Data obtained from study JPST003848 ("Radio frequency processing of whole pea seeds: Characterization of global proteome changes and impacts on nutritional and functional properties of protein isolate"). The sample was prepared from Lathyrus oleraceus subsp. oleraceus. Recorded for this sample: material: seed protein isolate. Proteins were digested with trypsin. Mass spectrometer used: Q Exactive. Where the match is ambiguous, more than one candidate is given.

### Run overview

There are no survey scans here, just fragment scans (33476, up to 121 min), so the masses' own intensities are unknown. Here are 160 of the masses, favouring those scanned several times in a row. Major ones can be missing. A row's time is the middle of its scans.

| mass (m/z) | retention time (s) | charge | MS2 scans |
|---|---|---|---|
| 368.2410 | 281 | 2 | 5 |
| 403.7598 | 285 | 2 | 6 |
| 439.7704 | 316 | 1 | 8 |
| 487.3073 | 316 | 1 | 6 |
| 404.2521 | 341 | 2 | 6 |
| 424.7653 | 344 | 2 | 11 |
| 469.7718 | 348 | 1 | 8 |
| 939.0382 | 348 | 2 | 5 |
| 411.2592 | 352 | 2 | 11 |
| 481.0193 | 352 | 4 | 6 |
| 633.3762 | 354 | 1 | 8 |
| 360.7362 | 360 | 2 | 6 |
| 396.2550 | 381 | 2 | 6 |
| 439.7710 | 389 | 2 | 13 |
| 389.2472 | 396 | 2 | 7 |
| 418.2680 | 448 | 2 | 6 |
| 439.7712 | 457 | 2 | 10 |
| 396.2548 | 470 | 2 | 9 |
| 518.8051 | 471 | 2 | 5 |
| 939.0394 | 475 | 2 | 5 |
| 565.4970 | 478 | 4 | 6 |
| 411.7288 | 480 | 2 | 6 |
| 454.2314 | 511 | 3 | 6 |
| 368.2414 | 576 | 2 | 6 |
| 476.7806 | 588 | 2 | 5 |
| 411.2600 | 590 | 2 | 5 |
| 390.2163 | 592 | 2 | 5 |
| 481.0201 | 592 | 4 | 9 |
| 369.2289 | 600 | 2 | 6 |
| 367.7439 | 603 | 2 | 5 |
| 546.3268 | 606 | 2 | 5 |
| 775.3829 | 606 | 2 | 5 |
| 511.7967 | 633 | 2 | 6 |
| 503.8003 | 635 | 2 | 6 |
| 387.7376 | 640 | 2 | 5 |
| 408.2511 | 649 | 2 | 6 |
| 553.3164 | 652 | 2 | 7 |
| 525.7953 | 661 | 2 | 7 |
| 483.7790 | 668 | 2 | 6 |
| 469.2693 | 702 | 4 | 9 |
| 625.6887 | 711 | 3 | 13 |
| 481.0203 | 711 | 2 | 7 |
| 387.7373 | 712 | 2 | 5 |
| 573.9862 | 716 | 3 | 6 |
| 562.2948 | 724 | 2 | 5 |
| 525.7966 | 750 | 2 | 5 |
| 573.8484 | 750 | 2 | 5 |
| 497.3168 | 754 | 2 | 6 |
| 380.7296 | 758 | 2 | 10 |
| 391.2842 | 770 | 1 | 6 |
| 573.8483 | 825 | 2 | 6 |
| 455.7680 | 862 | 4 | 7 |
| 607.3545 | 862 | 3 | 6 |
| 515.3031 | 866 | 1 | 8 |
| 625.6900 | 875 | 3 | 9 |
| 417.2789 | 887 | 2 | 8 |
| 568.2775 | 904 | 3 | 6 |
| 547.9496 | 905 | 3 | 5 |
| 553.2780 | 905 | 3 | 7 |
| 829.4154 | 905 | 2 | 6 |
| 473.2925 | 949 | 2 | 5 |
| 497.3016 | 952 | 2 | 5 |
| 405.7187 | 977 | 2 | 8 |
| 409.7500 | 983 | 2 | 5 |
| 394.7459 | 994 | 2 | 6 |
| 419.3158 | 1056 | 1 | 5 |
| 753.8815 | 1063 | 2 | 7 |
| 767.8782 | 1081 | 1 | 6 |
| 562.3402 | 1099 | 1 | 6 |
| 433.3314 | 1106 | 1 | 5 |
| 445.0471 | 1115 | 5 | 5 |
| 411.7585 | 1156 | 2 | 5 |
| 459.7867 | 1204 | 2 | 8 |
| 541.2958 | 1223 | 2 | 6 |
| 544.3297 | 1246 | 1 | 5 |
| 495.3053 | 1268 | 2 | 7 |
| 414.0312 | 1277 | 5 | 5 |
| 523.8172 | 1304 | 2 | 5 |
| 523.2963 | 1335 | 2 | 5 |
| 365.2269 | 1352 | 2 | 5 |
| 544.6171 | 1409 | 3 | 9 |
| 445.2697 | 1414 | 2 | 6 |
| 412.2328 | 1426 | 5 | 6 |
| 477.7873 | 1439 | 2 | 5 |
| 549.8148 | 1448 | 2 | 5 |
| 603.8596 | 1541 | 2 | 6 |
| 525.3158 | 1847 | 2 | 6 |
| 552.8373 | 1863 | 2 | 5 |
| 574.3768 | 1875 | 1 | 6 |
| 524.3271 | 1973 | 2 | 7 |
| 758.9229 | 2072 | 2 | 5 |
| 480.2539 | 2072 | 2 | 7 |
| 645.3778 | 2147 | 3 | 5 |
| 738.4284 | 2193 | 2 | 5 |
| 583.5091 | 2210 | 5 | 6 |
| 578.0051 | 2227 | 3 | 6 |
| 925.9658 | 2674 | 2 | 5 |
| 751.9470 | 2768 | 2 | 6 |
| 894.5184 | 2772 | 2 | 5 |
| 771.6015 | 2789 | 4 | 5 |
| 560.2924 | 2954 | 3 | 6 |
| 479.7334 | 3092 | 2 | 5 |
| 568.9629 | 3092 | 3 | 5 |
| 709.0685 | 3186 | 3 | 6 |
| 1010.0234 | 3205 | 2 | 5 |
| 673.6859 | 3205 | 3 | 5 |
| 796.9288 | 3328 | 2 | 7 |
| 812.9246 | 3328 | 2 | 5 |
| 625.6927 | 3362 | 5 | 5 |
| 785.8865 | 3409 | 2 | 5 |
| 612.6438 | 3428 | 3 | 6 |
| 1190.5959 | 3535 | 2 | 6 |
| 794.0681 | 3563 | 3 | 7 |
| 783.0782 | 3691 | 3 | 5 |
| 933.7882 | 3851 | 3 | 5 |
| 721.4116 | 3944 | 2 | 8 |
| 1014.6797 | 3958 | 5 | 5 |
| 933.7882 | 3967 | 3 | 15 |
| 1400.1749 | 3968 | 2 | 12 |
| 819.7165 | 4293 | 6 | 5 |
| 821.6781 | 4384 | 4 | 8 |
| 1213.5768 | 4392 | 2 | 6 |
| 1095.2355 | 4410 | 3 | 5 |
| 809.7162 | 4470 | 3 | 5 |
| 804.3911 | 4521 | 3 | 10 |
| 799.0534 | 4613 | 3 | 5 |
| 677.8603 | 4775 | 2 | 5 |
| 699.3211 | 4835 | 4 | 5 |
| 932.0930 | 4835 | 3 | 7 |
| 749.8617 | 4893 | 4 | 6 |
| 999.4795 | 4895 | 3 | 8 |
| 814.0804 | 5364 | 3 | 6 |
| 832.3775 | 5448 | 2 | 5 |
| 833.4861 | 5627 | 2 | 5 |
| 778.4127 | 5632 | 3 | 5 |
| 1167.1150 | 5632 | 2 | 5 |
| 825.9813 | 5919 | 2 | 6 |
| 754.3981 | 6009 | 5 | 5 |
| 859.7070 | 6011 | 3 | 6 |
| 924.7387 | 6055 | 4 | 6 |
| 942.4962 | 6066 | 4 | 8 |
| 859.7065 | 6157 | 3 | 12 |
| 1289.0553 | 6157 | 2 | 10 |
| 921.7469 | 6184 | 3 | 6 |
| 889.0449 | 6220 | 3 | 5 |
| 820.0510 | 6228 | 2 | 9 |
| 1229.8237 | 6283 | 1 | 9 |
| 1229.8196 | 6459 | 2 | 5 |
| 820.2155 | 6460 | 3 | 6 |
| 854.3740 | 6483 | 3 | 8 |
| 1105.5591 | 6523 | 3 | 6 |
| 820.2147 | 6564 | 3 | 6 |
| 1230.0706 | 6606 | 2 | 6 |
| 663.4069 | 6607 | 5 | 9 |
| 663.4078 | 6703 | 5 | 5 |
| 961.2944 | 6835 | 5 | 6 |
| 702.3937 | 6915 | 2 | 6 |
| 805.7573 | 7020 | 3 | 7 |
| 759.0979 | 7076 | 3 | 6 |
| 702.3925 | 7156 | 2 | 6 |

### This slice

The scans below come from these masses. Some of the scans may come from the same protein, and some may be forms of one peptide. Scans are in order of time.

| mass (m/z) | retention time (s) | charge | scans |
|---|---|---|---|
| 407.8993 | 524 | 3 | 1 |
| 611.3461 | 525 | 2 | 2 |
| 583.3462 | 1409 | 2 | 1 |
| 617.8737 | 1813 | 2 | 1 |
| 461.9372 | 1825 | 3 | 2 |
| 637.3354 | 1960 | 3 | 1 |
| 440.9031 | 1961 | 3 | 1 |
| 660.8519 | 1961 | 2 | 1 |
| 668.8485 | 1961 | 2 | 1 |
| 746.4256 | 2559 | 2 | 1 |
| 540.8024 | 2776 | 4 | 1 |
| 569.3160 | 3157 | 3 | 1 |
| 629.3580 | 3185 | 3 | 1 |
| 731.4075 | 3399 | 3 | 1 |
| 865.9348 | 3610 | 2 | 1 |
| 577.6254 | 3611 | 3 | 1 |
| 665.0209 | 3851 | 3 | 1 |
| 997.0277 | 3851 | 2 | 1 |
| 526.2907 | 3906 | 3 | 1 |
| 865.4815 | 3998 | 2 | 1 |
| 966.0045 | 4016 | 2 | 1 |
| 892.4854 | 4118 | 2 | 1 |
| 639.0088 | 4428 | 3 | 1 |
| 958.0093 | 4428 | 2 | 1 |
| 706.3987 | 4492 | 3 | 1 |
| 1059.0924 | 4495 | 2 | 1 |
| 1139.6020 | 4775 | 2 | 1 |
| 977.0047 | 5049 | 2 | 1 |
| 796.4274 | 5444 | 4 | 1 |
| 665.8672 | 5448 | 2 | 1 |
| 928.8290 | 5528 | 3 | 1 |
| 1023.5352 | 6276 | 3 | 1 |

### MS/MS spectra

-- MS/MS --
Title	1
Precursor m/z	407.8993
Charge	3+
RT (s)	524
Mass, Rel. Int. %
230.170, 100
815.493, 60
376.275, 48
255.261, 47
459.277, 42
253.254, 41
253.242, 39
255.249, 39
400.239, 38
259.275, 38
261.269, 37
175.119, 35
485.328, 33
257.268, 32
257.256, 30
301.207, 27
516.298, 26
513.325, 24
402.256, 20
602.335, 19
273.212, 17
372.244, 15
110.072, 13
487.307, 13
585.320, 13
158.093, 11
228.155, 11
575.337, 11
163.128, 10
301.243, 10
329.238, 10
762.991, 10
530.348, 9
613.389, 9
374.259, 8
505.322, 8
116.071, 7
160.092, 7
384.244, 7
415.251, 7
Best hit: [TMT6plex]-ATGGSNEK[TMT6plex]
Confidence in the match: confident, 99%
Alternatives: nothing close
Interpreted peaks: [(230.170, "whole tag"), (376.275, "y1"), (459.277, "b3"), (301.207, "b1"), (516.298, "b4"), (402.256, "b2"), (602.335, "y3-NH3"), (273.212, "a1"), (487.307, "y2-H2O"), (585.320, "b5-H2O"), (374.259, "a2"), (505.322, "y2"), (384.244, "b2-H2O")]

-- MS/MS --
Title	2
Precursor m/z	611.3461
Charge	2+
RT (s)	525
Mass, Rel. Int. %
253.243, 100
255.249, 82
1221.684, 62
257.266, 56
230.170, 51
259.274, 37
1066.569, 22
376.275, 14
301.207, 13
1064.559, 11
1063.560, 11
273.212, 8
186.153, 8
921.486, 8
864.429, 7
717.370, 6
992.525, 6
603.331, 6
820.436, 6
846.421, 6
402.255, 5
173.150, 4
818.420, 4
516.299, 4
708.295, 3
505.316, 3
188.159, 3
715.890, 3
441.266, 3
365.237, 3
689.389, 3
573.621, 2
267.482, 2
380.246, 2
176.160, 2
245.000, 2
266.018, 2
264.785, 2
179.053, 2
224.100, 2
Same neutral mass as scan 1, in a different charge state and at about the same time. The peaks in common include scan 1's b1, b2, b4, y1 and y2.
Best hit: [TMT6plex]-ATGGSNEK[TMT6plex]
Confidence in the match: fairly confident, 90%
Alternatives: nothing close
Interpreted peaks: [(1221.684, "parent"), (230.170, "whole tag"), (376.275, "y1"), (301.207, "b1"), (273.212, "a1"), (921.486, "y7"), (717.370, "b6"), (603.331, "b5"), (820.436, "y6"), (846.421, "b7"), (402.255, "b2"), (818.420, "a7"), (516.299, "b4"), (505.316, "y2"), (441.266, "b3-H2O")]

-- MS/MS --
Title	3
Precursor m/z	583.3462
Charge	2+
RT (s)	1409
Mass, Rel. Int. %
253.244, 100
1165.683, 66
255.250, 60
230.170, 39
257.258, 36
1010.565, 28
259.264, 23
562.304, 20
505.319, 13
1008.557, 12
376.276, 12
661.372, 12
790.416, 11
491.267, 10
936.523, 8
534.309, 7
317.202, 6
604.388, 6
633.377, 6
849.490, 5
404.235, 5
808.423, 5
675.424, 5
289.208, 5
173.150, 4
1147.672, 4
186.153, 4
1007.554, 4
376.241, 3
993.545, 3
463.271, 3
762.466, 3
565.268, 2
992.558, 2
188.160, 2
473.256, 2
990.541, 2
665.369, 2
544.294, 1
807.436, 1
Best hit: [TMT6plex]-SSSAVEK[TMT6plex]
Confidence in the match: confident, 99%
Alternatives: nothing close
Interpreted peaks: [(1165.683, "parent"), (230.170, "whole tag"), (562.304, "b4"), (505.319, "y2"), (376.276, "y1"), (661.372, "b5"), (790.416, "b6"), (491.267, "b3"), (534.309, "a4"), (317.202, "b1"), (604.388, "y3"), (633.377, "a5"), (849.490, "y6"), (404.235, "b2"), (675.424, "y4"), (289.208, "a1"), (376.241, "a2"), (463.271, "a3"), (473.256, "b3-H2O"), (544.294, "b4-H2O")]

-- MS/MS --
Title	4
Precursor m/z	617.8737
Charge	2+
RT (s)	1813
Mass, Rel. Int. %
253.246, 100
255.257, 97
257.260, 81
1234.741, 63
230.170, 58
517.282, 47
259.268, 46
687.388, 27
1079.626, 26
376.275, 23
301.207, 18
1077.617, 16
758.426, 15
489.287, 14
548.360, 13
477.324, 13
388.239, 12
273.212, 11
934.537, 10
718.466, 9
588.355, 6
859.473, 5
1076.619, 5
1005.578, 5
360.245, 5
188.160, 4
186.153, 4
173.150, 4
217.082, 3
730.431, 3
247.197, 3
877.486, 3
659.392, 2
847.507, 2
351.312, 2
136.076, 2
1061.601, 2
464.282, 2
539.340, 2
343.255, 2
Best hit: [TMT6plex]-ASEVAATK[TMT6plex]
Confidence in the match: confident, 99%
Alternatives: nothing close
Interpreted peaks: [(1234.741, "parent"), (230.170, "whole tag"), (517.282, "b3"), (687.388, "b5"), (376.275, "y1"), (301.207, "b1"), (758.426, "b6"), (489.287, "a3"), (548.360, "y3"), (477.324, "y2"), (388.239, "b2"), (273.212, "a1"), (934.537, "y7"), (718.466, "y5"), (859.473, "b7"), (360.245, "a2"), (730.431, "a6"), (659.392, "a5"), (847.507, "y6")]

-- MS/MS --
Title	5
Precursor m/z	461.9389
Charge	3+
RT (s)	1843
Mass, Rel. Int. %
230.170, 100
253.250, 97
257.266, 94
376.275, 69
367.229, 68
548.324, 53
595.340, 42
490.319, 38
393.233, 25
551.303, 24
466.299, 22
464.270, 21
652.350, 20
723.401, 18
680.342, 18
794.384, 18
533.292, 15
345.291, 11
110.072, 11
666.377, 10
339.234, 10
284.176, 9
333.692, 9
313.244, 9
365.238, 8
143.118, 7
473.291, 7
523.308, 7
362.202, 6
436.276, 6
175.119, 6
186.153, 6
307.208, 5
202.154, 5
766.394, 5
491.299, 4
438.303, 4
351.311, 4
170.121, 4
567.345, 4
Best hit: [TMT6plex]-HVEAGLGDK[TMT6plex]
Confidence in the match: confident, 99%
Alternatives: nothing close
Interpreted peaks: [(230.170, "whole tag"), (376.275, "y1"), (367.229, "b1"), (548.324, "y3"), (595.340, "b3"), (466.299, "b2"), (723.401, "b5"), (110.072, "H immonium"), (666.377, "b4"), (339.234, "a1"), (333.692, "b4^2"), (473.291, "y2-H2O"), (362.202, "b5^2"), (491.299, "y2"), (438.303, "a2"), (567.345, "a3")]

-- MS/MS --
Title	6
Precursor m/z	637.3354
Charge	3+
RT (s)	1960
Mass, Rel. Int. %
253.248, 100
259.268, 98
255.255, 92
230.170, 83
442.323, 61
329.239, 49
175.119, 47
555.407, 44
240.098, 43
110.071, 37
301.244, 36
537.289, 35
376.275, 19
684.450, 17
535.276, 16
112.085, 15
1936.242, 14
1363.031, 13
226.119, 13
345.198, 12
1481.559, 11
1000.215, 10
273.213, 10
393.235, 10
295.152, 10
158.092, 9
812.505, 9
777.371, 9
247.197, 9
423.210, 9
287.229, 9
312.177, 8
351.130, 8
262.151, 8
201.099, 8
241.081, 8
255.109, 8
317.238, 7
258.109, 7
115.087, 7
Best hit: none found

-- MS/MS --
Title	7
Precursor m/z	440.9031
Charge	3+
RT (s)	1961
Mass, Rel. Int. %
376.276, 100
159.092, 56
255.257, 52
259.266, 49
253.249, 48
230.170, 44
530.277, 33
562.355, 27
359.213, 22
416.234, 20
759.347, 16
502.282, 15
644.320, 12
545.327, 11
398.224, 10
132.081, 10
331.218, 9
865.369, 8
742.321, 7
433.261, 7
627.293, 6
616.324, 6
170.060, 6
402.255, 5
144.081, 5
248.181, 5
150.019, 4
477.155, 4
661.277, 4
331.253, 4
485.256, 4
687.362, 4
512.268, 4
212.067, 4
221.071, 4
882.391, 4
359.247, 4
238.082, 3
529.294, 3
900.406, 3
Best hit: [TMT6plex]-EGNNDWK[TMT6plex]
Confidence in the match: confident, 99%
Alternatives: nothing close
Interpreted peaks: [(376.276, "y1"), (159.092, "W immonium"), (230.170, "whole tag"), (530.277, "b3"), (562.355, "y2"), (359.213, "b1"), (416.234, "b2"), (759.347, "b5"), (502.282, "a3"), (644.320, "b4"), (545.327, "y2-NH3"), (398.224, "b2-H2O"), (331.218, "a1"), (742.321, "b5-NH3"), (627.293, "b4-NH3"), (616.324, "a4"), (512.268, "b3-H2O"), (359.247, "y1-NH3")]

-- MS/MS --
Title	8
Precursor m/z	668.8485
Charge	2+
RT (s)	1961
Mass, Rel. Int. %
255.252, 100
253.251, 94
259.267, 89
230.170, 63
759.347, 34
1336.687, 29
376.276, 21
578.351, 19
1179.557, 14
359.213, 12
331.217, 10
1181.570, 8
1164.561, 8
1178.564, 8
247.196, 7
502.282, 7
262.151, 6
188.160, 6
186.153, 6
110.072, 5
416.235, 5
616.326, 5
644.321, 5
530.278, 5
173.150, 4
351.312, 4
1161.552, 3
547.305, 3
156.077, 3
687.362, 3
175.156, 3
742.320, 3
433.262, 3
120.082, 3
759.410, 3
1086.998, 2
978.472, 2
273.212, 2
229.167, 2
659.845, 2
Relative to scan 7, this peptide measures about 15.99 Da heavier. The peaks in common include scan 7's b1, b2, b3, b4, b5 and y1. Shifted by that mass: scan 7's y2 to 578.351.
Best hit: [TMT6plex]-EGNNDW[Oxidation]K[TMT6plex]
Confidence in the match: fairly confident, 90%
Alternatives: nothing close
Interpreted peaks: [(230.170, "whole tag"), (759.347, "b5"), (1336.687, "parent"), (376.276, "y1"), (578.351, "y2"), (359.213, "b1"), (331.217, "a1"), (502.282, "a3"), (416.235, "b2"), (616.326, "a4"), (644.321, "b4"), (530.278, "b3"), (742.320, "b5-NH3"), (659.845, "parent-H2O^2")]

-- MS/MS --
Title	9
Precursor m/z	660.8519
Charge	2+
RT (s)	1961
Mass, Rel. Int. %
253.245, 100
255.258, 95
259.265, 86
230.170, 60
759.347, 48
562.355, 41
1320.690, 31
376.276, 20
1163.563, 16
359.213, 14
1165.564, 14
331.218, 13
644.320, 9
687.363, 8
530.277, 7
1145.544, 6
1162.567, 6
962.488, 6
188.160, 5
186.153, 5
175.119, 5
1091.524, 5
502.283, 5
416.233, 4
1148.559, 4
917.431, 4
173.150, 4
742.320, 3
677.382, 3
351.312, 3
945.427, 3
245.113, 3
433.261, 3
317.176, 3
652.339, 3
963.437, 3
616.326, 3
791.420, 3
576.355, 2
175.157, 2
Same neutral mass as scan 7, in a different charge state and at about the same time. Recurring here: scan 7's b1, b2, b3, b4, b5, y1 and y2.
Best hit: [TMT6plex]-EGNNDWK[TMT6plex]
Confidence in the match: confident, 99%
Alternatives: nothing close
Interpreted peaks: [(230.170, "whole tag"), (759.347, "b5"), (562.355, "y2"), (1320.690, "parent"), (376.276, "y1"), (359.213, "b1"), (331.218, "a1"), (644.320, "b4"), (530.277, "b3"), (962.488, "y6"), (502.283, "a3"), (416.233, "b2"), (917.431, "a6"), (742.320, "b5-NH3"), (677.382, "y3"), (945.427, "b6"), (652.339, "parent-NH3^2"), (616.326, "a4"), (791.420, "y4")]

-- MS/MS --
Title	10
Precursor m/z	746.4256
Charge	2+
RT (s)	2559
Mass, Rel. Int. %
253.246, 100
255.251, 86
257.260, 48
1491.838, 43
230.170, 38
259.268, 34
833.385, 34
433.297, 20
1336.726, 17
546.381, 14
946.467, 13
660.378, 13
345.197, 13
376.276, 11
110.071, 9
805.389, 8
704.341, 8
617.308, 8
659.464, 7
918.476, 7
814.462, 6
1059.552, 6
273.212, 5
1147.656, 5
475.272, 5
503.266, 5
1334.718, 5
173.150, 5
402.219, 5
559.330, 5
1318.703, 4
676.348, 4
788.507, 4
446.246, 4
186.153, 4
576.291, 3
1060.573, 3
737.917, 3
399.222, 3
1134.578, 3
Best hit: [TMT6plex]-DGTNSEILGK[TMT6plex]
Confidence in the match: confident, 99%
Alternatives: nothing close
Interpreted peaks: [(1491.838, "parent"), (230.170, "whole tag"), (833.385, "b6"), (433.297, "y2"), (546.381, "y3"), (946.467, "b7"), (345.197, "b1"), (376.276, "y1"), (805.389, "a6"), (704.341, "b5"), (617.308, "b4"), (659.464, "y4"), (918.476, "a7"), (1059.552, "b8"), (1147.656, "y9"), (475.272, "a3"), (503.266, "b3"), (402.219, "b2"), (676.348, "a5"), (788.507, "y5"), (737.917, "parent-NH3^2")]

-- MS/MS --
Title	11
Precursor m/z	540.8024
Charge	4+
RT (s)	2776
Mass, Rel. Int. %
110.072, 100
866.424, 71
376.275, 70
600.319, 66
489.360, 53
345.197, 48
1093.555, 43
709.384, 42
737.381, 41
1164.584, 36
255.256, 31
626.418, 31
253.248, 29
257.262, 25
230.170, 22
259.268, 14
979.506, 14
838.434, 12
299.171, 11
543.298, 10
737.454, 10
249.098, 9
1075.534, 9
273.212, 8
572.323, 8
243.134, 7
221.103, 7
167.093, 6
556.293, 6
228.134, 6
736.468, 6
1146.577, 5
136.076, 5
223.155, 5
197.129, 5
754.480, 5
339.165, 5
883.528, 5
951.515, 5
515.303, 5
Best hit: [TMT6plex]-DPTGHEINALEQHIK[TMT6plex]
Confidence in the match: confident, 99%
Alternatives: nothing close
Interpreted peaks: [(110.072, "H immonium"), (866.424, "b6"), (376.275, "y1"), (600.319, "b4"), (489.360, "y2"), (345.197, "b1"), (1093.555, "b8"), (709.384, "a5"), (737.381, "b5"), (1164.584, "b9"), (626.418, "y3"), (230.170, "whole tag"), (979.506, "b7"), (299.171, "internal INA"), (543.298, "b3"), (737.454, "y4-NH3"), (1075.534, "b8-H2O"), (572.323, "a4"), (243.134, "internal EI"), (228.134, "internal IN"), (736.468, "y4-H2O"), (1146.577, "b9-H2O"), (754.480, "y4"), (883.528, "y5"), (951.515, "a7"), (515.303, "a3")]

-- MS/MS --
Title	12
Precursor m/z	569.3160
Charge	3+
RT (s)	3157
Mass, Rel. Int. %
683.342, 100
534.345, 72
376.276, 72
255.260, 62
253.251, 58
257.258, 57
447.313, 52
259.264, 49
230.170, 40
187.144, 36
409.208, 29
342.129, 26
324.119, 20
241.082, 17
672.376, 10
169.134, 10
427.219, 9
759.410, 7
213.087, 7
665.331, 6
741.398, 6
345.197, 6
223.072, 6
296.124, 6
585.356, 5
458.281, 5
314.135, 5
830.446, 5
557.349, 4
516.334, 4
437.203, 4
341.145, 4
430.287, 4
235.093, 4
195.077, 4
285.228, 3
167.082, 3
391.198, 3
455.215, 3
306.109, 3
Best hit: [TMT6plex]-DIVDSAINDSAK[TMT6plex]
Confidence in the match: confident, 99%
Alternatives: nothing close
Interpreted peaks: [(534.345, "y3"), (376.276, "y1"), (447.313, "y2"), (230.170, "whole tag"), (672.376, "b4"), (759.410, "b5"), (741.398, "b5-H2O"), (345.197, "b1"), (458.281, "b2"), (830.446, "b6"), (557.349, "b3"), (516.334, "y3-H2O"), (430.287, "a2")]

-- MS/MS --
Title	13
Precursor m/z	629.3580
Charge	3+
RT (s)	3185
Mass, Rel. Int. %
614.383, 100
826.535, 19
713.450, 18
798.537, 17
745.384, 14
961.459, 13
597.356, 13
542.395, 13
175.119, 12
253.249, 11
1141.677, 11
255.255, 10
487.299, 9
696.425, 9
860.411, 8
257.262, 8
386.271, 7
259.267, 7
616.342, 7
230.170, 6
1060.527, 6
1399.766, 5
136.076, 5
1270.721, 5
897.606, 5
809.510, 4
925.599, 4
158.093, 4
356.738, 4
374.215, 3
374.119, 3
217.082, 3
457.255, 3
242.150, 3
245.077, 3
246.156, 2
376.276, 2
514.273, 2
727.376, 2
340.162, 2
Best hit: [TMT6plex]-RIDVLVTDEELQAR
Confidence in the match: confident, 99%
Alternatives: nothing close
Interpreted peaks: [(614.383, "b3"), (826.535, "b5"), (713.450, "b4"), (798.537, "a5"), (745.384, "y6"), (961.459, "y8"), (597.356, "b3-NH3"), (175.119, "y1"), (1141.677, "b8"), (487.299, "y4"), (696.425, "b4-NH3"), (860.411, "y7"), (386.271, "b1"), (616.342, "y5"), (230.170, "whole tag"), (1060.527, "y9"), (1399.766, "b10"), (1270.721, "b9"), (897.606, "a6"), (809.510, "b5-NH3"), (925.599, "b6"), (158.093, "y1-NH3"), (374.215, "y3"), (374.119, "internal DEE"), (217.082, "internal TD"), (242.150, "internal LQ"), (245.077, "internal DE"), (246.156, "y2"), (727.376, "y6-H2O")]

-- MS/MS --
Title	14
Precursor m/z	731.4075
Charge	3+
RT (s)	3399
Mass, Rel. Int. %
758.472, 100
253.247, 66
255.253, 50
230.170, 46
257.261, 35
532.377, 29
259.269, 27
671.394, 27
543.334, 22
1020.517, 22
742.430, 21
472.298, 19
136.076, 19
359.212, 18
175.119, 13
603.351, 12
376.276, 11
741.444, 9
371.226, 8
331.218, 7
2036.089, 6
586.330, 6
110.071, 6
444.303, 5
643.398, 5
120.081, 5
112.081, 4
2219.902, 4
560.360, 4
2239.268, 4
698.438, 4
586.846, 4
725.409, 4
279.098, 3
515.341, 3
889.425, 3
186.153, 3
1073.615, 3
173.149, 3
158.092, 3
Best hit: [TMT6plex]-ELAQAYDVLSDPEK[TMT6plex]R
Confidence in the match: confident, 99%
Alternatives: nothing close
Interpreted peaks: [(758.472, "y4"), (230.170, "whole tag"), (532.377, "y2"), (671.394, "b4"), (543.334, "b3"), (1020.517, "b7"), (742.430, "b5"), (472.298, "b2"), (136.076, "Y immonium"), (359.212, "b1"), (175.119, "y1"), (741.444, "y4-NH3"), (371.226, "y4-NH3^2"), (444.303, "a2"), (643.398, "a4"), (586.846, "y8^2"), (279.098, "internal YD"), (515.341, "a3"), (1073.615, "y7"), (158.092, "y1-NH3")]

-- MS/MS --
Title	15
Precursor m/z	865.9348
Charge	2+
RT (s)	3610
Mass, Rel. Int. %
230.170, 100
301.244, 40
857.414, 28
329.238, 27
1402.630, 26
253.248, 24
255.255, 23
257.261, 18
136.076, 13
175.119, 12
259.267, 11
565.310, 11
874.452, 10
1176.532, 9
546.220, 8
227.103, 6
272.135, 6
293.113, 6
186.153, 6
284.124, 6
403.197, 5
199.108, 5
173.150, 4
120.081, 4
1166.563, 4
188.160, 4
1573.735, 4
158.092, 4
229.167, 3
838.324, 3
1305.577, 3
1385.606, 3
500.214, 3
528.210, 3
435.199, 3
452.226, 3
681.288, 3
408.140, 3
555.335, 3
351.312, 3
Best hit: [TMT6plex]-VPEGFDYELYNR
Confidence in the match: confident, 99%
Alternatives: nothing close
Interpreted peaks: [(230.170, "whole tag"), (301.244, "a1"), (857.414, "y6"), (329.238, "b1"), (1402.630, "y11"), (136.076, "Y immonium"), (175.119, "y1"), (565.310, "y4"), (874.452, "b6"), (1176.532, "y9"), (546.220, "internal PEGFD"), (227.103, "internal PE"), (272.135, "y2-NH3"), (293.113, "internal YE"), (284.124, "internal PEG"), (199.108, "internal PE-CO"), (120.081, "F immonium"), (1166.563, "b8"), (158.092, "y1-NH3"), (1305.577, "y10"), (1385.606, "y11-NH3"), (435.199, "y3-NH3"), (452.226, "y3"), (408.140, "internal DYE"), (555.335, "b3")]

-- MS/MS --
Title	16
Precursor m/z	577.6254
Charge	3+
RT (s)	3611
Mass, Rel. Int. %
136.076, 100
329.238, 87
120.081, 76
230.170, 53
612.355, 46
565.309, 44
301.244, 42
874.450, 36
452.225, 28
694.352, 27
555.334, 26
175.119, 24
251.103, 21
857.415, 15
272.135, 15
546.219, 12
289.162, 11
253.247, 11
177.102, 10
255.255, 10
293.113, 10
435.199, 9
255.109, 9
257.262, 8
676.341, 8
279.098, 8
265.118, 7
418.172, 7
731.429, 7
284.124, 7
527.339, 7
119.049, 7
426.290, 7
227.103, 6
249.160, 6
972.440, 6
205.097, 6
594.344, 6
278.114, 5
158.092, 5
The same neutral mass as scan 15, in a different charge state and at about the same time. Recurring here: that scan's b1, b3, b6, y1, y3, y4 and y6.
Best hit: [TMT6plex]-VPEGFDYELYNR
Confidence in the match: confident, 99%
Alternatives: nothing close
Interpreted peaks: [(136.076, "Y immonium"), (329.238, "b1"), (120.081, "F immonium"), (230.170, "whole tag"), (612.355, "b4"), (565.309, "y4"), (301.244, "a1"), (874.450, "b6"), (452.225, "y3"), (694.352, "y5"), (555.334, "b3"), (175.119, "y1"), (251.103, "internal DY-CO"), (857.415, "y6"), (272.135, "y2-NH3"), (546.219, "internal PEGFD"), (289.162, "y2"), (177.102, "internal GF-CO"), (293.113, "internal YE"), (435.199, "y3-NH3"), (676.341, "y5-H2O"), (279.098, "internal DY"), (265.118, "internal YE-CO"), (284.124, "internal PEG"), (527.339, "a3"), (426.290, "b2"), (227.103, "internal PE"), (972.440, "y7"), (205.097, "internal GF"), (594.344, "b4-H2O"), (278.114, "internal YN"), (158.092, "y1-NH3")]

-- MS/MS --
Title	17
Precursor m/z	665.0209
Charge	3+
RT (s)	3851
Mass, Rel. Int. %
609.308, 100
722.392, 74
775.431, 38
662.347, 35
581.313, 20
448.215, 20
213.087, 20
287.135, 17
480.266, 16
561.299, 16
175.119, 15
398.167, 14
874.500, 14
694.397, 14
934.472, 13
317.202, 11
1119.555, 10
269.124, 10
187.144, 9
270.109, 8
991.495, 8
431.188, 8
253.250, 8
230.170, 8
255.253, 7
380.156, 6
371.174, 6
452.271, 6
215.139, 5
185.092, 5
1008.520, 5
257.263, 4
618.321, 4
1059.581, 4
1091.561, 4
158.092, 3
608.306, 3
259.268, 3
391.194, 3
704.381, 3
Best hit: [TMT6plex]-SYELPDGQVITIGSER
Confidence in the match: confident, 99%
Alternatives: nothing close
Interpreted peaks: [(609.308, "b3"), (722.392, "b4"), (775.431, "y7"), (662.347, "y6"), (581.313, "a3"), (448.215, "y4"), (213.087, "internal PD"), (287.135, "y2-NH3"), (480.266, "b2"), (561.299, "y5"), (175.119, "y1"), (398.167, "internal PDGQ"), (874.500, "y8"), (694.397, "a4"), (934.472, "b6"), (317.202, "b1"), (1119.555, "b8"), (187.144, "internal IT-CO"), (270.109, "internal PDG"), (991.495, "b7"), (431.188, "y4-NH3"), (230.170, "whole tag"), (452.271, "a2"), (215.139, "internal IT"), (185.092, "internal PD-CO"), (1059.581, "y10"), (1091.561, "a8"), (158.092, "y1-NH3"), (391.194, "y3"), (704.381, "b4-H2O")]

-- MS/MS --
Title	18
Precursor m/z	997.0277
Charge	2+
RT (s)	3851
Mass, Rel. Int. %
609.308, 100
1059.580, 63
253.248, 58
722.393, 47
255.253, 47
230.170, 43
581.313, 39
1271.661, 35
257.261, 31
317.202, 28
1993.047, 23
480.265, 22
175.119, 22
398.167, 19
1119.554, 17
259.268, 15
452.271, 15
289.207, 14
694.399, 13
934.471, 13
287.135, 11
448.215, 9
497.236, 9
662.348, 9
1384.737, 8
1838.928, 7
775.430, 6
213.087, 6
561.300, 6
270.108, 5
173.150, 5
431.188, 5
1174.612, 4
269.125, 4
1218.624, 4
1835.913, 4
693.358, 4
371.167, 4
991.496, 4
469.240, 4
The same neutral mass as scan 17, in a different charge state and at about the same time. The peaks in common include scan 17's b7, b8, y1, y4, y5, y6, y7 and y10.
Best hit: [TMT6plex]-SYELPDGQVITIGSER
Confidence in the match: confident, 99%
Alternatives: nothing close
Interpreted peaks: [(609.308, "b3"), (1059.580, "y10"), (722.393, "b4"), (230.170, "whole tag"), (581.313, "a3"), (1271.661, "y12"), (317.202, "b1"), (1993.047, "parent"), (480.265, "b2"), (175.119, "y1"), (398.167, "internal PDGQ"), (1119.554, "b8"), (452.271, "a2"), (289.207, "a1"), (694.399, "a4"), (934.471, "b6"), (287.135, "y2-NH3"), (448.215, "y4"), (497.236, "internal PDGQV"), (662.348, "y6"), (1384.737, "y13"), (775.430, "y7"), (213.087, "internal PD"), (561.300, "y5"), (270.108, "internal PDG"), (431.188, "y4-NH3"), (1174.612, "y11"), (1218.624, "b9"), (991.496, "b7")]

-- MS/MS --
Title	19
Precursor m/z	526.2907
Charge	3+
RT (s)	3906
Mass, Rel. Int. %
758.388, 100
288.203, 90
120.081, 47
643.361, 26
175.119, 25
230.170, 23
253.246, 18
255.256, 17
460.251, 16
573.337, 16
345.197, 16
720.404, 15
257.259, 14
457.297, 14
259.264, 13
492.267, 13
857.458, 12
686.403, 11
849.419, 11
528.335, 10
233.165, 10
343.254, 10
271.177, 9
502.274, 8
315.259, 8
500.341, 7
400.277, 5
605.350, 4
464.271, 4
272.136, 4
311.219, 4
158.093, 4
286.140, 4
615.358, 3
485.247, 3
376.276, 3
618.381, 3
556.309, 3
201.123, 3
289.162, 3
Best hit: [TMT6plex]-IGGADDVFIGDIR
Confidence in the match: confident, 99%
Alternatives: nothing close
Interpreted peaks: [(758.388, "b6"), (288.203, "y2"), (120.081, "F immonium"), (643.361, "b5"), (175.119, "y1"), (230.170, "whole tag"), (460.251, "y4"), (573.337, "y5"), (720.404, "y6"), (457.297, "b3"), (857.458, "b7"), (528.335, "b4"), (343.254, "b1"), (271.177, "y2-NH3"), (315.259, "a1"), (500.341, "a4"), (400.277, "b2"), (158.093, "y1-NH3"), (286.140, "internal IGD"), (556.309, "y5-NH3")]

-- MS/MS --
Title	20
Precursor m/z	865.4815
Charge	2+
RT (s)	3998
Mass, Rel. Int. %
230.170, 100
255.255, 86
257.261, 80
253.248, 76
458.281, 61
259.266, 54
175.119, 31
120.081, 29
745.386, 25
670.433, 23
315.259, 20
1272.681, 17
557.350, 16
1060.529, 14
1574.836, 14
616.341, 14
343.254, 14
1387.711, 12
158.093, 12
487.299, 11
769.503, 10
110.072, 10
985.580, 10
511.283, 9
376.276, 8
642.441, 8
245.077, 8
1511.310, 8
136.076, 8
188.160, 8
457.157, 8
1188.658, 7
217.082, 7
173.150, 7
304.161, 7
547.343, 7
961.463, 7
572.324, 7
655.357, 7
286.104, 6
Against scan 13, this peptide measures about 156.10 Da lighter. Shared peaks include scan 13's y1, y4, y5, y6, y8 and y9. Moved by the same mass: that scan's b3 to 458.281 (b2 here), b4 to 557.350 (b3 here), b5 to 670.433 (b4 here), b6 to 769.503 (b5 here), b8 to 985.580 (b7 here).
Best hit: [TMT6plex]-IDVLVTDEELQAR
Confidence in the match: confident, 99%
Alternatives: nothing close
Interpreted peaks: [(230.170, "whole tag"), (458.281, "b2"), (175.119, "y1"), (745.386, "y6"), (670.433, "b4"), (315.259, "a1"), (1272.681, "y11"), (557.350, "b3"), (1060.529, "y9"), (616.341, "y5"), (343.254, "b1"), (1387.711, "y12"), (158.093, "y1-NH3"), (487.299, "y4"), (769.503, "b5"), (985.580, "b7"), (642.441, "a4"), (961.463, "y8")]

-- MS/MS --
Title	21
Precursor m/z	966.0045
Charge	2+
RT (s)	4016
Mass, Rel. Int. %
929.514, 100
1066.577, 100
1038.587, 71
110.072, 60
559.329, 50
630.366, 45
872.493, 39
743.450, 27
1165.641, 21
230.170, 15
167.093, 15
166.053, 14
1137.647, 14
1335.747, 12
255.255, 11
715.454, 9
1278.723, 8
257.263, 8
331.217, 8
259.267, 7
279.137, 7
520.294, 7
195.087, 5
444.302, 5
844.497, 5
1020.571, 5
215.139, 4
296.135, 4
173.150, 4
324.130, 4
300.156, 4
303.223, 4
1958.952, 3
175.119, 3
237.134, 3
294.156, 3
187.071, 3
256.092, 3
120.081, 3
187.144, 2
Best hit: [TMT6plex]-TLDAIEGHVLGESTLM[Oxidation]
Confidence in the match: confident, 99%
Alternatives: nothing close
Interpreted peaks: [(929.514, "b7"), (1066.577, "b8"), (110.072, "H immonium"), (559.329, "b3"), (630.366, "b4"), (872.493, "b6"), (743.450, "b5"), (1165.641, "b9"), (230.170, "whole tag"), (167.093, "internal GH-CO"), (166.053, "y1"), (1137.647, "a9"), (1335.747, "b11"), (715.454, "a5"), (1278.723, "b10"), (331.217, "b1"), (279.137, "y2"), (195.087, "internal GH"), (444.302, "b2"), (844.497, "a6"), (215.139, "y2-CH4SO"), (324.130, "internal EGH"), (300.156, "internal LDA"), (303.223, "a1"), (237.134, "internal HV"), (294.156, "internal GHV"), (187.071, "internal DA")]

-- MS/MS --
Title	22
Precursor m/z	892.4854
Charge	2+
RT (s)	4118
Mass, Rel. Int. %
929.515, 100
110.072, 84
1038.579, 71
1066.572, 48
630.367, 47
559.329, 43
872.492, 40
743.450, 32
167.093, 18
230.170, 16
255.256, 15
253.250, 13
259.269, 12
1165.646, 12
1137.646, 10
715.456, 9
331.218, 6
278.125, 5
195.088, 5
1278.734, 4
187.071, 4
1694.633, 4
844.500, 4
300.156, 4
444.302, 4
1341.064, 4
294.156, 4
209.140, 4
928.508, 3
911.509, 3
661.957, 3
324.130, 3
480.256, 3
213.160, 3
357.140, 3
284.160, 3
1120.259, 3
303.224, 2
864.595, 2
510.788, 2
Relative to scan 21, the neutral mass is about 147.04 Da lighter. Recurring here: scan 21's b3, b4, b5, b6, b7, b8, b9 and b10.
Best hit: [TMT6plex]-TLDAIEGHVLGESTL
Confidence in the match: confident, 99%
Alternatives: nothing close
Interpreted peaks: [(929.515, "b7"), (110.072, "H immonium"), (1038.579, "a8"), (1066.572, "b8"), (630.367, "b4"), (559.329, "b3"), (872.492, "b6"), (743.450, "b5"), (167.093, "internal GH-CO"), (230.170, "whole tag"), (1165.646, "b9"), (1137.646, "a9"), (715.456, "a5"), (331.218, "b1"), (195.088, "internal GH"), (1278.734, "b10"), (187.071, "internal DA"), (844.500, "a6"), (300.156, "internal LDA"), (444.302, "b2"), (294.156, "internal GHV"), (911.509, "b7-H2O"), (324.130, "internal EGH"), (213.160, "internal VL"), (303.224, "a1")]

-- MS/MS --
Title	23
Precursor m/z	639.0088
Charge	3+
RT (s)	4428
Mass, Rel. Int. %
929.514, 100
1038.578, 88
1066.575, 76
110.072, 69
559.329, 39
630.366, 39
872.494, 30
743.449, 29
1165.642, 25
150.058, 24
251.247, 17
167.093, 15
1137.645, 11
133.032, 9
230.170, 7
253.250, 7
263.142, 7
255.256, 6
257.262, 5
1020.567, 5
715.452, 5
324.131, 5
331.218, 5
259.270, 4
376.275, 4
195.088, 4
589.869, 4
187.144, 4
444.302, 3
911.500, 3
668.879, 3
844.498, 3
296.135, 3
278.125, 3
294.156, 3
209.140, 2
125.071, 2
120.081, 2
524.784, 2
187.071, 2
Relative to scan 21, this peptide measures about 15.99 Da lighter. The peaks in common include scan 21's b2, b3, b4, b5, b6, b7, b8 and b9. Moved by the same mass: scan 21's y1 to 150.058, y2 to 263.142.
Best hit: [TMT6plex]-TLDAIEGHVLGESTLM
Confidence in the match: confident, 99%
Alternatives: nothing close
Interpreted peaks: [(929.514, "b7"), (1038.578, "a8"), (1066.575, "b8"), (110.072, "H immonium"), (559.329, "b3"), (630.366, "b4"), (872.494, "b6"), (743.449, "b5"), (1165.642, "b9"), (150.058, "y1"), (167.093, "internal GH-CO"), (1137.645, "a9"), (230.170, "whole tag"), (263.142, "y2"), (715.452, "a5"), (324.131, "internal EGH"), (331.218, "b1"), (195.088, "internal GH"), (444.302, "b2"), (911.500, "b7-H2O"), (844.498, "a6"), (294.156, "internal GHV"), (524.784, "b8-H2O^2"), (187.071, "internal DA")]

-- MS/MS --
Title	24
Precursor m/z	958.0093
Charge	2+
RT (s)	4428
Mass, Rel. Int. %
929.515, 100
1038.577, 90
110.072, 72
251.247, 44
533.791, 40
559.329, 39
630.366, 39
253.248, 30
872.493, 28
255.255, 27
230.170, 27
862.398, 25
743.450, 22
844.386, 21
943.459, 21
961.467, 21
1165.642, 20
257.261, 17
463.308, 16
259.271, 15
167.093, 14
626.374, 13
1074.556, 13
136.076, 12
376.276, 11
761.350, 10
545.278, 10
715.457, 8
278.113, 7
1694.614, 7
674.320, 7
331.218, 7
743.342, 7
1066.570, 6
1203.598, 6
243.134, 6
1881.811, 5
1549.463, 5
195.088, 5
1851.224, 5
The same neutral mass as scan 23, at another charge and at about the same time. The peaks in common include that scan's b1, b3, b4, b5, b6, b7, b8 and b9.
Best hit: [TMT6plex]-TLDAIEGHVLGESTLM
Confidence in the match: confident, 99%
Alternatives: nothing close
Interpreted peaks: [(929.515, "b7"), (1038.577, "a8"), (110.072, "H immonium"), (533.791, "b8^2"), (559.329, "b3"), (630.366, "b4"), (872.493, "b6"), (230.170, "whole tag"), (743.450, "b5"), (1165.642, "b9"), (167.093, "internal GH-CO"), (715.457, "a5"), (331.218, "b1"), (1066.570, "b8"), (243.134, "internal IE"), (195.088, "internal GH")]

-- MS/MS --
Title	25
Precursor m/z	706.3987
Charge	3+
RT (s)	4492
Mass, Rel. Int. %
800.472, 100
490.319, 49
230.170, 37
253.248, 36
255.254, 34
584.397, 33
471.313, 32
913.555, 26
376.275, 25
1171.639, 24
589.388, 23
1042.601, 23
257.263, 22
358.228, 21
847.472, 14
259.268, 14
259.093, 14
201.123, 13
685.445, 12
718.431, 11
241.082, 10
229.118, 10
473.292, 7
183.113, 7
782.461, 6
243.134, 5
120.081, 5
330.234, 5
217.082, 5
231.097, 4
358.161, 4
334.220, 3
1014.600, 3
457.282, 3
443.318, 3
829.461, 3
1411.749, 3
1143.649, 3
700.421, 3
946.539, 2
Best hit: [TMT6plex]-QLLTDLEEVEEVNK[TMT6plex]
Confidence in the match: confident, 99%
Alternatives: nothing close
Interpreted peaks: [(800.472, "b5"), (490.319, "y2"), (230.170, "whole tag"), (584.397, "b3"), (471.313, "b2"), (913.555, "b6"), (376.275, "y1"), (1171.639, "b8"), (589.388, "y3"), (1042.601, "b7"), (358.228, "b1"), (847.472, "y5"), (259.093, "internal EE"), (201.123, "internal DL-CO"), (685.445, "b4"), (718.431, "y4"), (241.082, "internal EE-H2O"), (229.118, "internal DL"), (473.292, "y2-NH3"), (782.461, "b5-H2O"), (243.134, "internal LE"), (330.234, "a1"), (217.082, "internal TD"), (231.097, "internal EE-CO"), (358.161, "internal DLE"), (1014.600, "a7"), (443.318, "a2"), (829.461, "y5-H2O"), (1143.649, "a8"), (700.421, "y4-H2O"), (946.539, "y6")]

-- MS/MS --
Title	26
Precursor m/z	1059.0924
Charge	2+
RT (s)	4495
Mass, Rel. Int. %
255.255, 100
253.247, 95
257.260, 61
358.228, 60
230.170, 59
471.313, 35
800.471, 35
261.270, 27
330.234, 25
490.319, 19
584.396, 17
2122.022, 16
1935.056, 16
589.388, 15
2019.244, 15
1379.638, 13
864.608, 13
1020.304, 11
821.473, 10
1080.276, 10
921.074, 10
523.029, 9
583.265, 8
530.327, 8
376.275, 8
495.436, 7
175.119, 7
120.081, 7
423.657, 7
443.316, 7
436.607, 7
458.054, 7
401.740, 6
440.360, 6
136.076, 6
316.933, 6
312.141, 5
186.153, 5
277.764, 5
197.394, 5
Same neutral mass as scan 25, at another charge and at about the same time. Shared peaks include scan 25's b1, b2, b3, b5, y1, y2 and y3.
Best hit: [TMT6plex]-QLLTDLEEVEEVNK[TMT6plex]
Confidence in the match: confident, 99%
Alternatives: nothing close
Interpreted peaks: [(358.228, "b1"), (230.170, "whole tag"), (471.313, "b2"), (800.471, "b5"), (330.234, "a1"), (490.319, "y2"), (584.396, "b3"), (589.388, "y3"), (376.275, "y1"), (443.316, "a2")]

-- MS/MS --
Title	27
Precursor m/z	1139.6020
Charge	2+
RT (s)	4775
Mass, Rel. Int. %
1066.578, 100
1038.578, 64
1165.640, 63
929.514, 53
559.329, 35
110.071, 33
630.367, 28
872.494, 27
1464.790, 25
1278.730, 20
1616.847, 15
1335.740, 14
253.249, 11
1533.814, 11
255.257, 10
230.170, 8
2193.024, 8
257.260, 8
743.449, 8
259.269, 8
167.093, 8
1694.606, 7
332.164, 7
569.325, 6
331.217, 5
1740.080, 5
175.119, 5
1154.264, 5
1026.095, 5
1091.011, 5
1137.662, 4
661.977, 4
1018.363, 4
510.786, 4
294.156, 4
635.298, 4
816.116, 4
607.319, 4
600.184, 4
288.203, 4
Against scan 21, the neutral mass is about 347.19 Da heavier. Shared peaks include scan 21's b4, b5, b6, b7, b8, b9, b10 and b11.
Best hit: [TMT6plex]-TLDAIEGHVLGESTLM[Oxidation]AIY
Confidence in the match: confident, 99%
Alternatives: nothing close
Interpreted peaks: [(1066.578, "b8"), (1038.578, "a8"), (1165.640, "b9"), (929.514, "b7"), (559.329, "b3"), (110.071, "H immonium"), (630.367, "b4"), (872.494, "b6"), (1464.790, "b12"), (1278.730, "b10"), (1335.740, "b11"), (1533.814, "b13-H2O"), (230.170, "whole tag"), (743.449, "b5"), (332.164, "internal LM[Oxidation]A"), (331.217, "b1"), (294.156, "internal GHV")]

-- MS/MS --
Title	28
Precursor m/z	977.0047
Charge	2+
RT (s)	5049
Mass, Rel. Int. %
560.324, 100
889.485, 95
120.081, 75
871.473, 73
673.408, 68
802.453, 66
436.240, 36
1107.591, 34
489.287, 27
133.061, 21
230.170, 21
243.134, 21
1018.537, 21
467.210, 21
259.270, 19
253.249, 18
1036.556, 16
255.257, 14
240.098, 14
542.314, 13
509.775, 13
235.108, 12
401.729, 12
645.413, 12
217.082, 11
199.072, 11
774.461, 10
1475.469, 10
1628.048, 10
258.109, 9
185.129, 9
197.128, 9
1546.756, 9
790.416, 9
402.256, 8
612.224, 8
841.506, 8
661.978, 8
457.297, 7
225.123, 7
Best hit: [TMT6plex]-TASAIESFALEQLETN
Confidence in the match: confident, 99%
Alternatives: nothing close
Interpreted peaks: [(560.324, "b4"), (889.485, "b7"), (120.081, "F immonium"), (871.473, "b7-H2O"), (673.408, "b5"), (802.453, "b6"), (1107.591, "b9"), (489.287, "b3"), (133.061, "y1"), (230.170, "whole tag"), (243.134, "internal IE"), (1018.537, "b8-H2O"), (1036.556, "b8"), (240.098, "internal EQ-H2O"), (542.314, "b4-H2O"), (235.108, "internal SF"), (645.413, "a5"), (217.082, "y2-NH3"), (774.461, "a6"), (258.109, "internal EQ"), (185.129, "internal AI"), (402.256, "b2"), (225.123, "internal IE-H2O")]

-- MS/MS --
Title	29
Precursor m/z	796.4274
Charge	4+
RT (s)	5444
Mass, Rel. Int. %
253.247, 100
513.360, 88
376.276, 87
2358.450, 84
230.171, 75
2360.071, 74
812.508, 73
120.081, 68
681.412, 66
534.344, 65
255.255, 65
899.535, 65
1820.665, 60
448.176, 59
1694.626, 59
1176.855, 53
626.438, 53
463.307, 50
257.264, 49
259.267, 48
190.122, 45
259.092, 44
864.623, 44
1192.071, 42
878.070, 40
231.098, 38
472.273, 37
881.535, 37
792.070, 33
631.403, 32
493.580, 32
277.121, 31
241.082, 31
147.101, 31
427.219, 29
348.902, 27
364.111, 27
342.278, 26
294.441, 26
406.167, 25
Best hit: [TMT6plex]-AVILGESLATEEEEFVLPSEEFASK[TMT6plex]
Confidence in the match: fairly confident, 90%
Alternatives: nothing close
Interpreted peaks: [(513.360, "b3"), (376.276, "y1"), (230.171, "whole tag"), (812.508, "b6"), (120.081, "F immonium"), (681.412, "y4"), (534.344, "y3"), (899.535, "b7"), (626.438, "b4"), (463.307, "y2"), (881.535, "b7-H2O"), (427.219, "internal LPSE")]

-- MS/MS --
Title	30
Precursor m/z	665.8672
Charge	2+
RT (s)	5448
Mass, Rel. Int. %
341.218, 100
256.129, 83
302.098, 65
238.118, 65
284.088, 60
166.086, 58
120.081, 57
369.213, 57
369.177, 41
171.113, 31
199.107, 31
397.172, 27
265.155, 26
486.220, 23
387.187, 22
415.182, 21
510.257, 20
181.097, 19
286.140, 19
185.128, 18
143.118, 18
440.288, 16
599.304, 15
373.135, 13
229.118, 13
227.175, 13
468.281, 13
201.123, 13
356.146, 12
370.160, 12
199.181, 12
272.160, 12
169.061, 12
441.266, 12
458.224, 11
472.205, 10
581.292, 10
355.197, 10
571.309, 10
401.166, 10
Best hit: none found

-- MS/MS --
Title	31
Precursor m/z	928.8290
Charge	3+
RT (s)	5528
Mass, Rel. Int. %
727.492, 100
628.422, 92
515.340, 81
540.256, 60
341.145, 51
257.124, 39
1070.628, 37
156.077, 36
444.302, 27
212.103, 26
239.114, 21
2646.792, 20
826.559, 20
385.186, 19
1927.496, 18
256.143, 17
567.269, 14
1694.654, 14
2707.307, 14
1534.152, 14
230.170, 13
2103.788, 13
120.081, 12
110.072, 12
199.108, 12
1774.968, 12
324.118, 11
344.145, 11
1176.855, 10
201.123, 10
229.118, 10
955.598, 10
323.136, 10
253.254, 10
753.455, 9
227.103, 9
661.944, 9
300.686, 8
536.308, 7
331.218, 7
Best hit: [TMT6plex]-TLAIVVEDIDAPEPNEPLVPWTH
Confidence in the match: confident, 99%
Alternatives: nothing close
Interpreted peaks: [(727.492, "b5"), (628.422, "b4"), (515.340, "b3"), (540.256, "y4"), (341.145, "internal EPN"), (257.124, "y2"), (1070.628, "b8"), (156.077, "y1"), (444.302, "b2"), (212.103, "internal PN"), (239.114, "y2-H2O"), (826.559, "b6"), (385.186, "internal PWT"), (230.170, "whole tag"), (110.072, "H immonium"), (199.108, "internal PE-CO"), (344.145, "internal VED"), (201.123, "internal VE-CO"), (229.118, "internal VE"), (955.598, "b7"), (323.136, "internal EPN-H2O"), (227.103, "internal PE"), (331.218, "b1")]

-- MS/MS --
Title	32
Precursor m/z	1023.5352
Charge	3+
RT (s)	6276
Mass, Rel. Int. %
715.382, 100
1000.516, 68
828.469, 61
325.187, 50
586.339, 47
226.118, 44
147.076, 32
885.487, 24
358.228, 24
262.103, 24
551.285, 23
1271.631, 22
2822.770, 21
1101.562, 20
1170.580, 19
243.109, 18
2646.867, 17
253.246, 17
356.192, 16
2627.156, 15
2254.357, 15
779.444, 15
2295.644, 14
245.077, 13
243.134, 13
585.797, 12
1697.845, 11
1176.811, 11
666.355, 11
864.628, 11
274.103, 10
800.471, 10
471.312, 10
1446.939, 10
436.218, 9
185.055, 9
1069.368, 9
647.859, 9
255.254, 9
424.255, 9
Best hit: [TMT6plex]-QLDELGDTSTLAEPQVVNQLIELADQ
Confidence in the match: fairly confident, 90%
Alternatives: nothing close
Interpreted peaks: [(715.382, "b4"), (1000.516, "b7"), (828.469, "b5"), (325.187, "internal PQV"), (586.339, "b3"), (226.118, "internal PQ"), (147.076, "y1"), (885.487, "b6"), (358.228, "b1"), (262.103, "y2"), (1271.631, "b10-H2O"), (1101.562, "b8"), (1170.580, "b9-H2O"), (243.109, "internal NQ"), (356.192, "internal NQL"), (245.077, "y2-NH3"), (243.134, "internal EL"), (666.355, "internal PQVVNQ"), (274.103, "internal GDT"), (800.471, "a5"), (471.312, "b2"), (424.255, "internal PQVV")]

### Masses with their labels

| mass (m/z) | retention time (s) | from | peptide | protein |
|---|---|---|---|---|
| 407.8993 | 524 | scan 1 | [TMT6plex]-ATGGSNEK[TMT6plex] | protein disulfide-isomerase (A0A9D4Y8K6) |
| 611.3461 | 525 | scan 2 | [TMT6plex]-ATGGSNEK[TMT6plex] | protein disulfide-isomerase (A0A9D4Y8K6) |
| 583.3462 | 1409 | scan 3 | [TMT6plex]-SSSAVEK[TMT6plex] | Actin (A0A9D5BRJ8) |
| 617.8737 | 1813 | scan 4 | [TMT6plex]-ASEVAATK[TMT6plex] | UPTG |
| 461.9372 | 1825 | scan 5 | [TMT6plex]-HVEAGLGDK[TMT6plex] | acetate--CoA ligase (A0A9D4Y095) |
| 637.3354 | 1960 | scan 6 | unknown | - |
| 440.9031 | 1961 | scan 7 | [TMT6plex]-EGNNDWK[TMT6plex] | Uncharacterized protein (A0A9D5A3S9) |
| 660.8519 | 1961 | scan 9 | [TMT6plex]-EGNNDWK[TMT6plex] | Uncharacterized protein (A0A9D5A3S9) |
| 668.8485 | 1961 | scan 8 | [TMT6plex]-EGNNDW[Oxidation]K[TMT6plex] | Uncharacterized protein (A0A9D5A3S9) |
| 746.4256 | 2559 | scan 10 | [TMT6plex]-DGTNSEILGK[TMT6plex] | Soyasapogenol B glucuronide galactosyltransferase (A0A9D4Y1Q5) |
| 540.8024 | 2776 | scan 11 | [TMT6plex]-DPTGHEINALEQHIK[TMT6plex] | UPTG |
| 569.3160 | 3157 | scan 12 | [TMT6plex]-DIVDSAINDSAK[TMT6plex] | acetate--CoA ligase (A0A9D4Y095) |
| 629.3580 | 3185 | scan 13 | [TMT6plex]-RIDVLVTDEELQAR | dihydroxy-acid dehydratase (A0A9D5BNY2) |
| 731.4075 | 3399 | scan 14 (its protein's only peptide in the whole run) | [TMT6plex]-ELAQAYDVLSDPEK[TMT6plex]R | a variant or close relative of Uncharacterized protein (A0A9D4X372) (rests on one peptide) |
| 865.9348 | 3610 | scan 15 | [TMT6plex]-VPEGFDYELYNR | UPTG |
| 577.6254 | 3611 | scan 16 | [TMT6plex]-VPEGFDYELYNR | UPTG |
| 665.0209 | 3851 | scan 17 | [TMT6plex]-SYELPDGQVITIGSER | Actin (A0A9D5BRJ8) |
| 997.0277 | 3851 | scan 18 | [TMT6plex]-SYELPDGQVITIGSER | Actin (A0A9D5BRJ8) |
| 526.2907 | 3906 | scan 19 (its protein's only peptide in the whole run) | [TMT6plex]-IGGADDVFIGDIR | NAD(P)-binding domain-containing protein (A0A9D5A2H6) (rests on one peptide) |
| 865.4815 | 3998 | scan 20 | [TMT6plex]-IDVLVTDEELQAR | dihydroxy-acid dehydratase (A0A9D5BNY2) |
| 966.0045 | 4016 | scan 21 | [TMT6plex]-TLDAIEGHVLGESTLM[Oxidation] | Uncharacterized protein (A0A9D5A3S9) |
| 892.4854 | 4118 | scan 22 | [TMT6plex]-TLDAIEGHVLGESTL | Uncharacterized protein (A0A9D5A3S9) |
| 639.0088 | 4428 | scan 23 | [TMT6plex]-TLDAIEGHVLGESTLM | Uncharacterized protein (A0A9D5A3S9) |
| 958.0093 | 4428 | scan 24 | [TMT6plex]-TLDAIEGHVLGESTLM | Uncharacterized protein (A0A9D5A3S9) |
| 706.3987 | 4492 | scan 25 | [TMT6plex]-QLLTDLEEVEEVNK[TMT6plex] | Trafficking protein particle complex subunit (A0A9D4ZWW4) |
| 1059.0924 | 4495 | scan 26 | [TMT6plex]-QLLTDLEEVEEVNK[TMT6plex] | Trafficking protein particle complex subunit (A0A9D4ZWW4) |
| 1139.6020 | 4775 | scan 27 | [TMT6plex]-TLDAIEGHVLGESTLM[Oxidation]AIY | Uncharacterized protein (A0A9D5A3S9) |
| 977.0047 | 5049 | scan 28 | [TMT6plex]-TASAIESFALEQLETN | protein disulfide-isomerase (A0A9D4Y8K6) |
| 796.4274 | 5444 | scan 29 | [TMT6plex]-AVILGESLATEEEEFVLPSEEFASK[TMT6plex] | acetate--CoA ligase (A0A9D4Y095) |
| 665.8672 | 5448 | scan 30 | unknown | - |
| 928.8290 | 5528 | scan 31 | [TMT6plex]-TLAIVVEDIDAPEPNEPLVPWTH | Uncharacterized protein (A0A9D5A3S9) |
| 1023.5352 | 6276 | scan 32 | [TMT6plex]-QLDELGDTSTLAEPQVVNQLIELADQ | acetate--CoA ligase (A0A9D4Y095) |

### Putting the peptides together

- Scans 1, 2 and 28: 2 peptides of protein disulfide-isomerase (KIW84_020884, A0A9D4Y8K6). These scans cover residues 146-153 and 253-268 of its 435 residues.
- Scans 3, 17 and 18: 2 peptides of Actin (KIW84_015779, A0A9D5BRJ8). These scans cover residues 234-256 of its 377 residues.
- Scans 4, 11, 15 and 16: 3 peptides of Probable UDP-arabinopyranose mutase 1 (UPTG, O04300). These scans cover residues 54-65, 111-125 and 357-364 of its 364 residues.
- Scans 5, 12, 29 and 32: 4 peptides of acetate--CoA ligase (KIW84_033054, A0A9D4Y095). These scans cover residues 87-111, 184-192, 300-311 and 728-753 of its 753 residues.
- Scans 7, 8, 9, 21, 22, 23, 24, 27 and 31: 5 peptides of Uncharacterized protein (KIW84_076665, A0A9D5A3S9). These scans cover residues 52-74, 107-113 and 151-169 of its 169 residues.
- Scans 13 and 20: 2 peptides of dihydroxy-acid dehydratase (KIW84_014941, A0A9D5BNY2). These scans cover residues 580-593 of its 627 residues.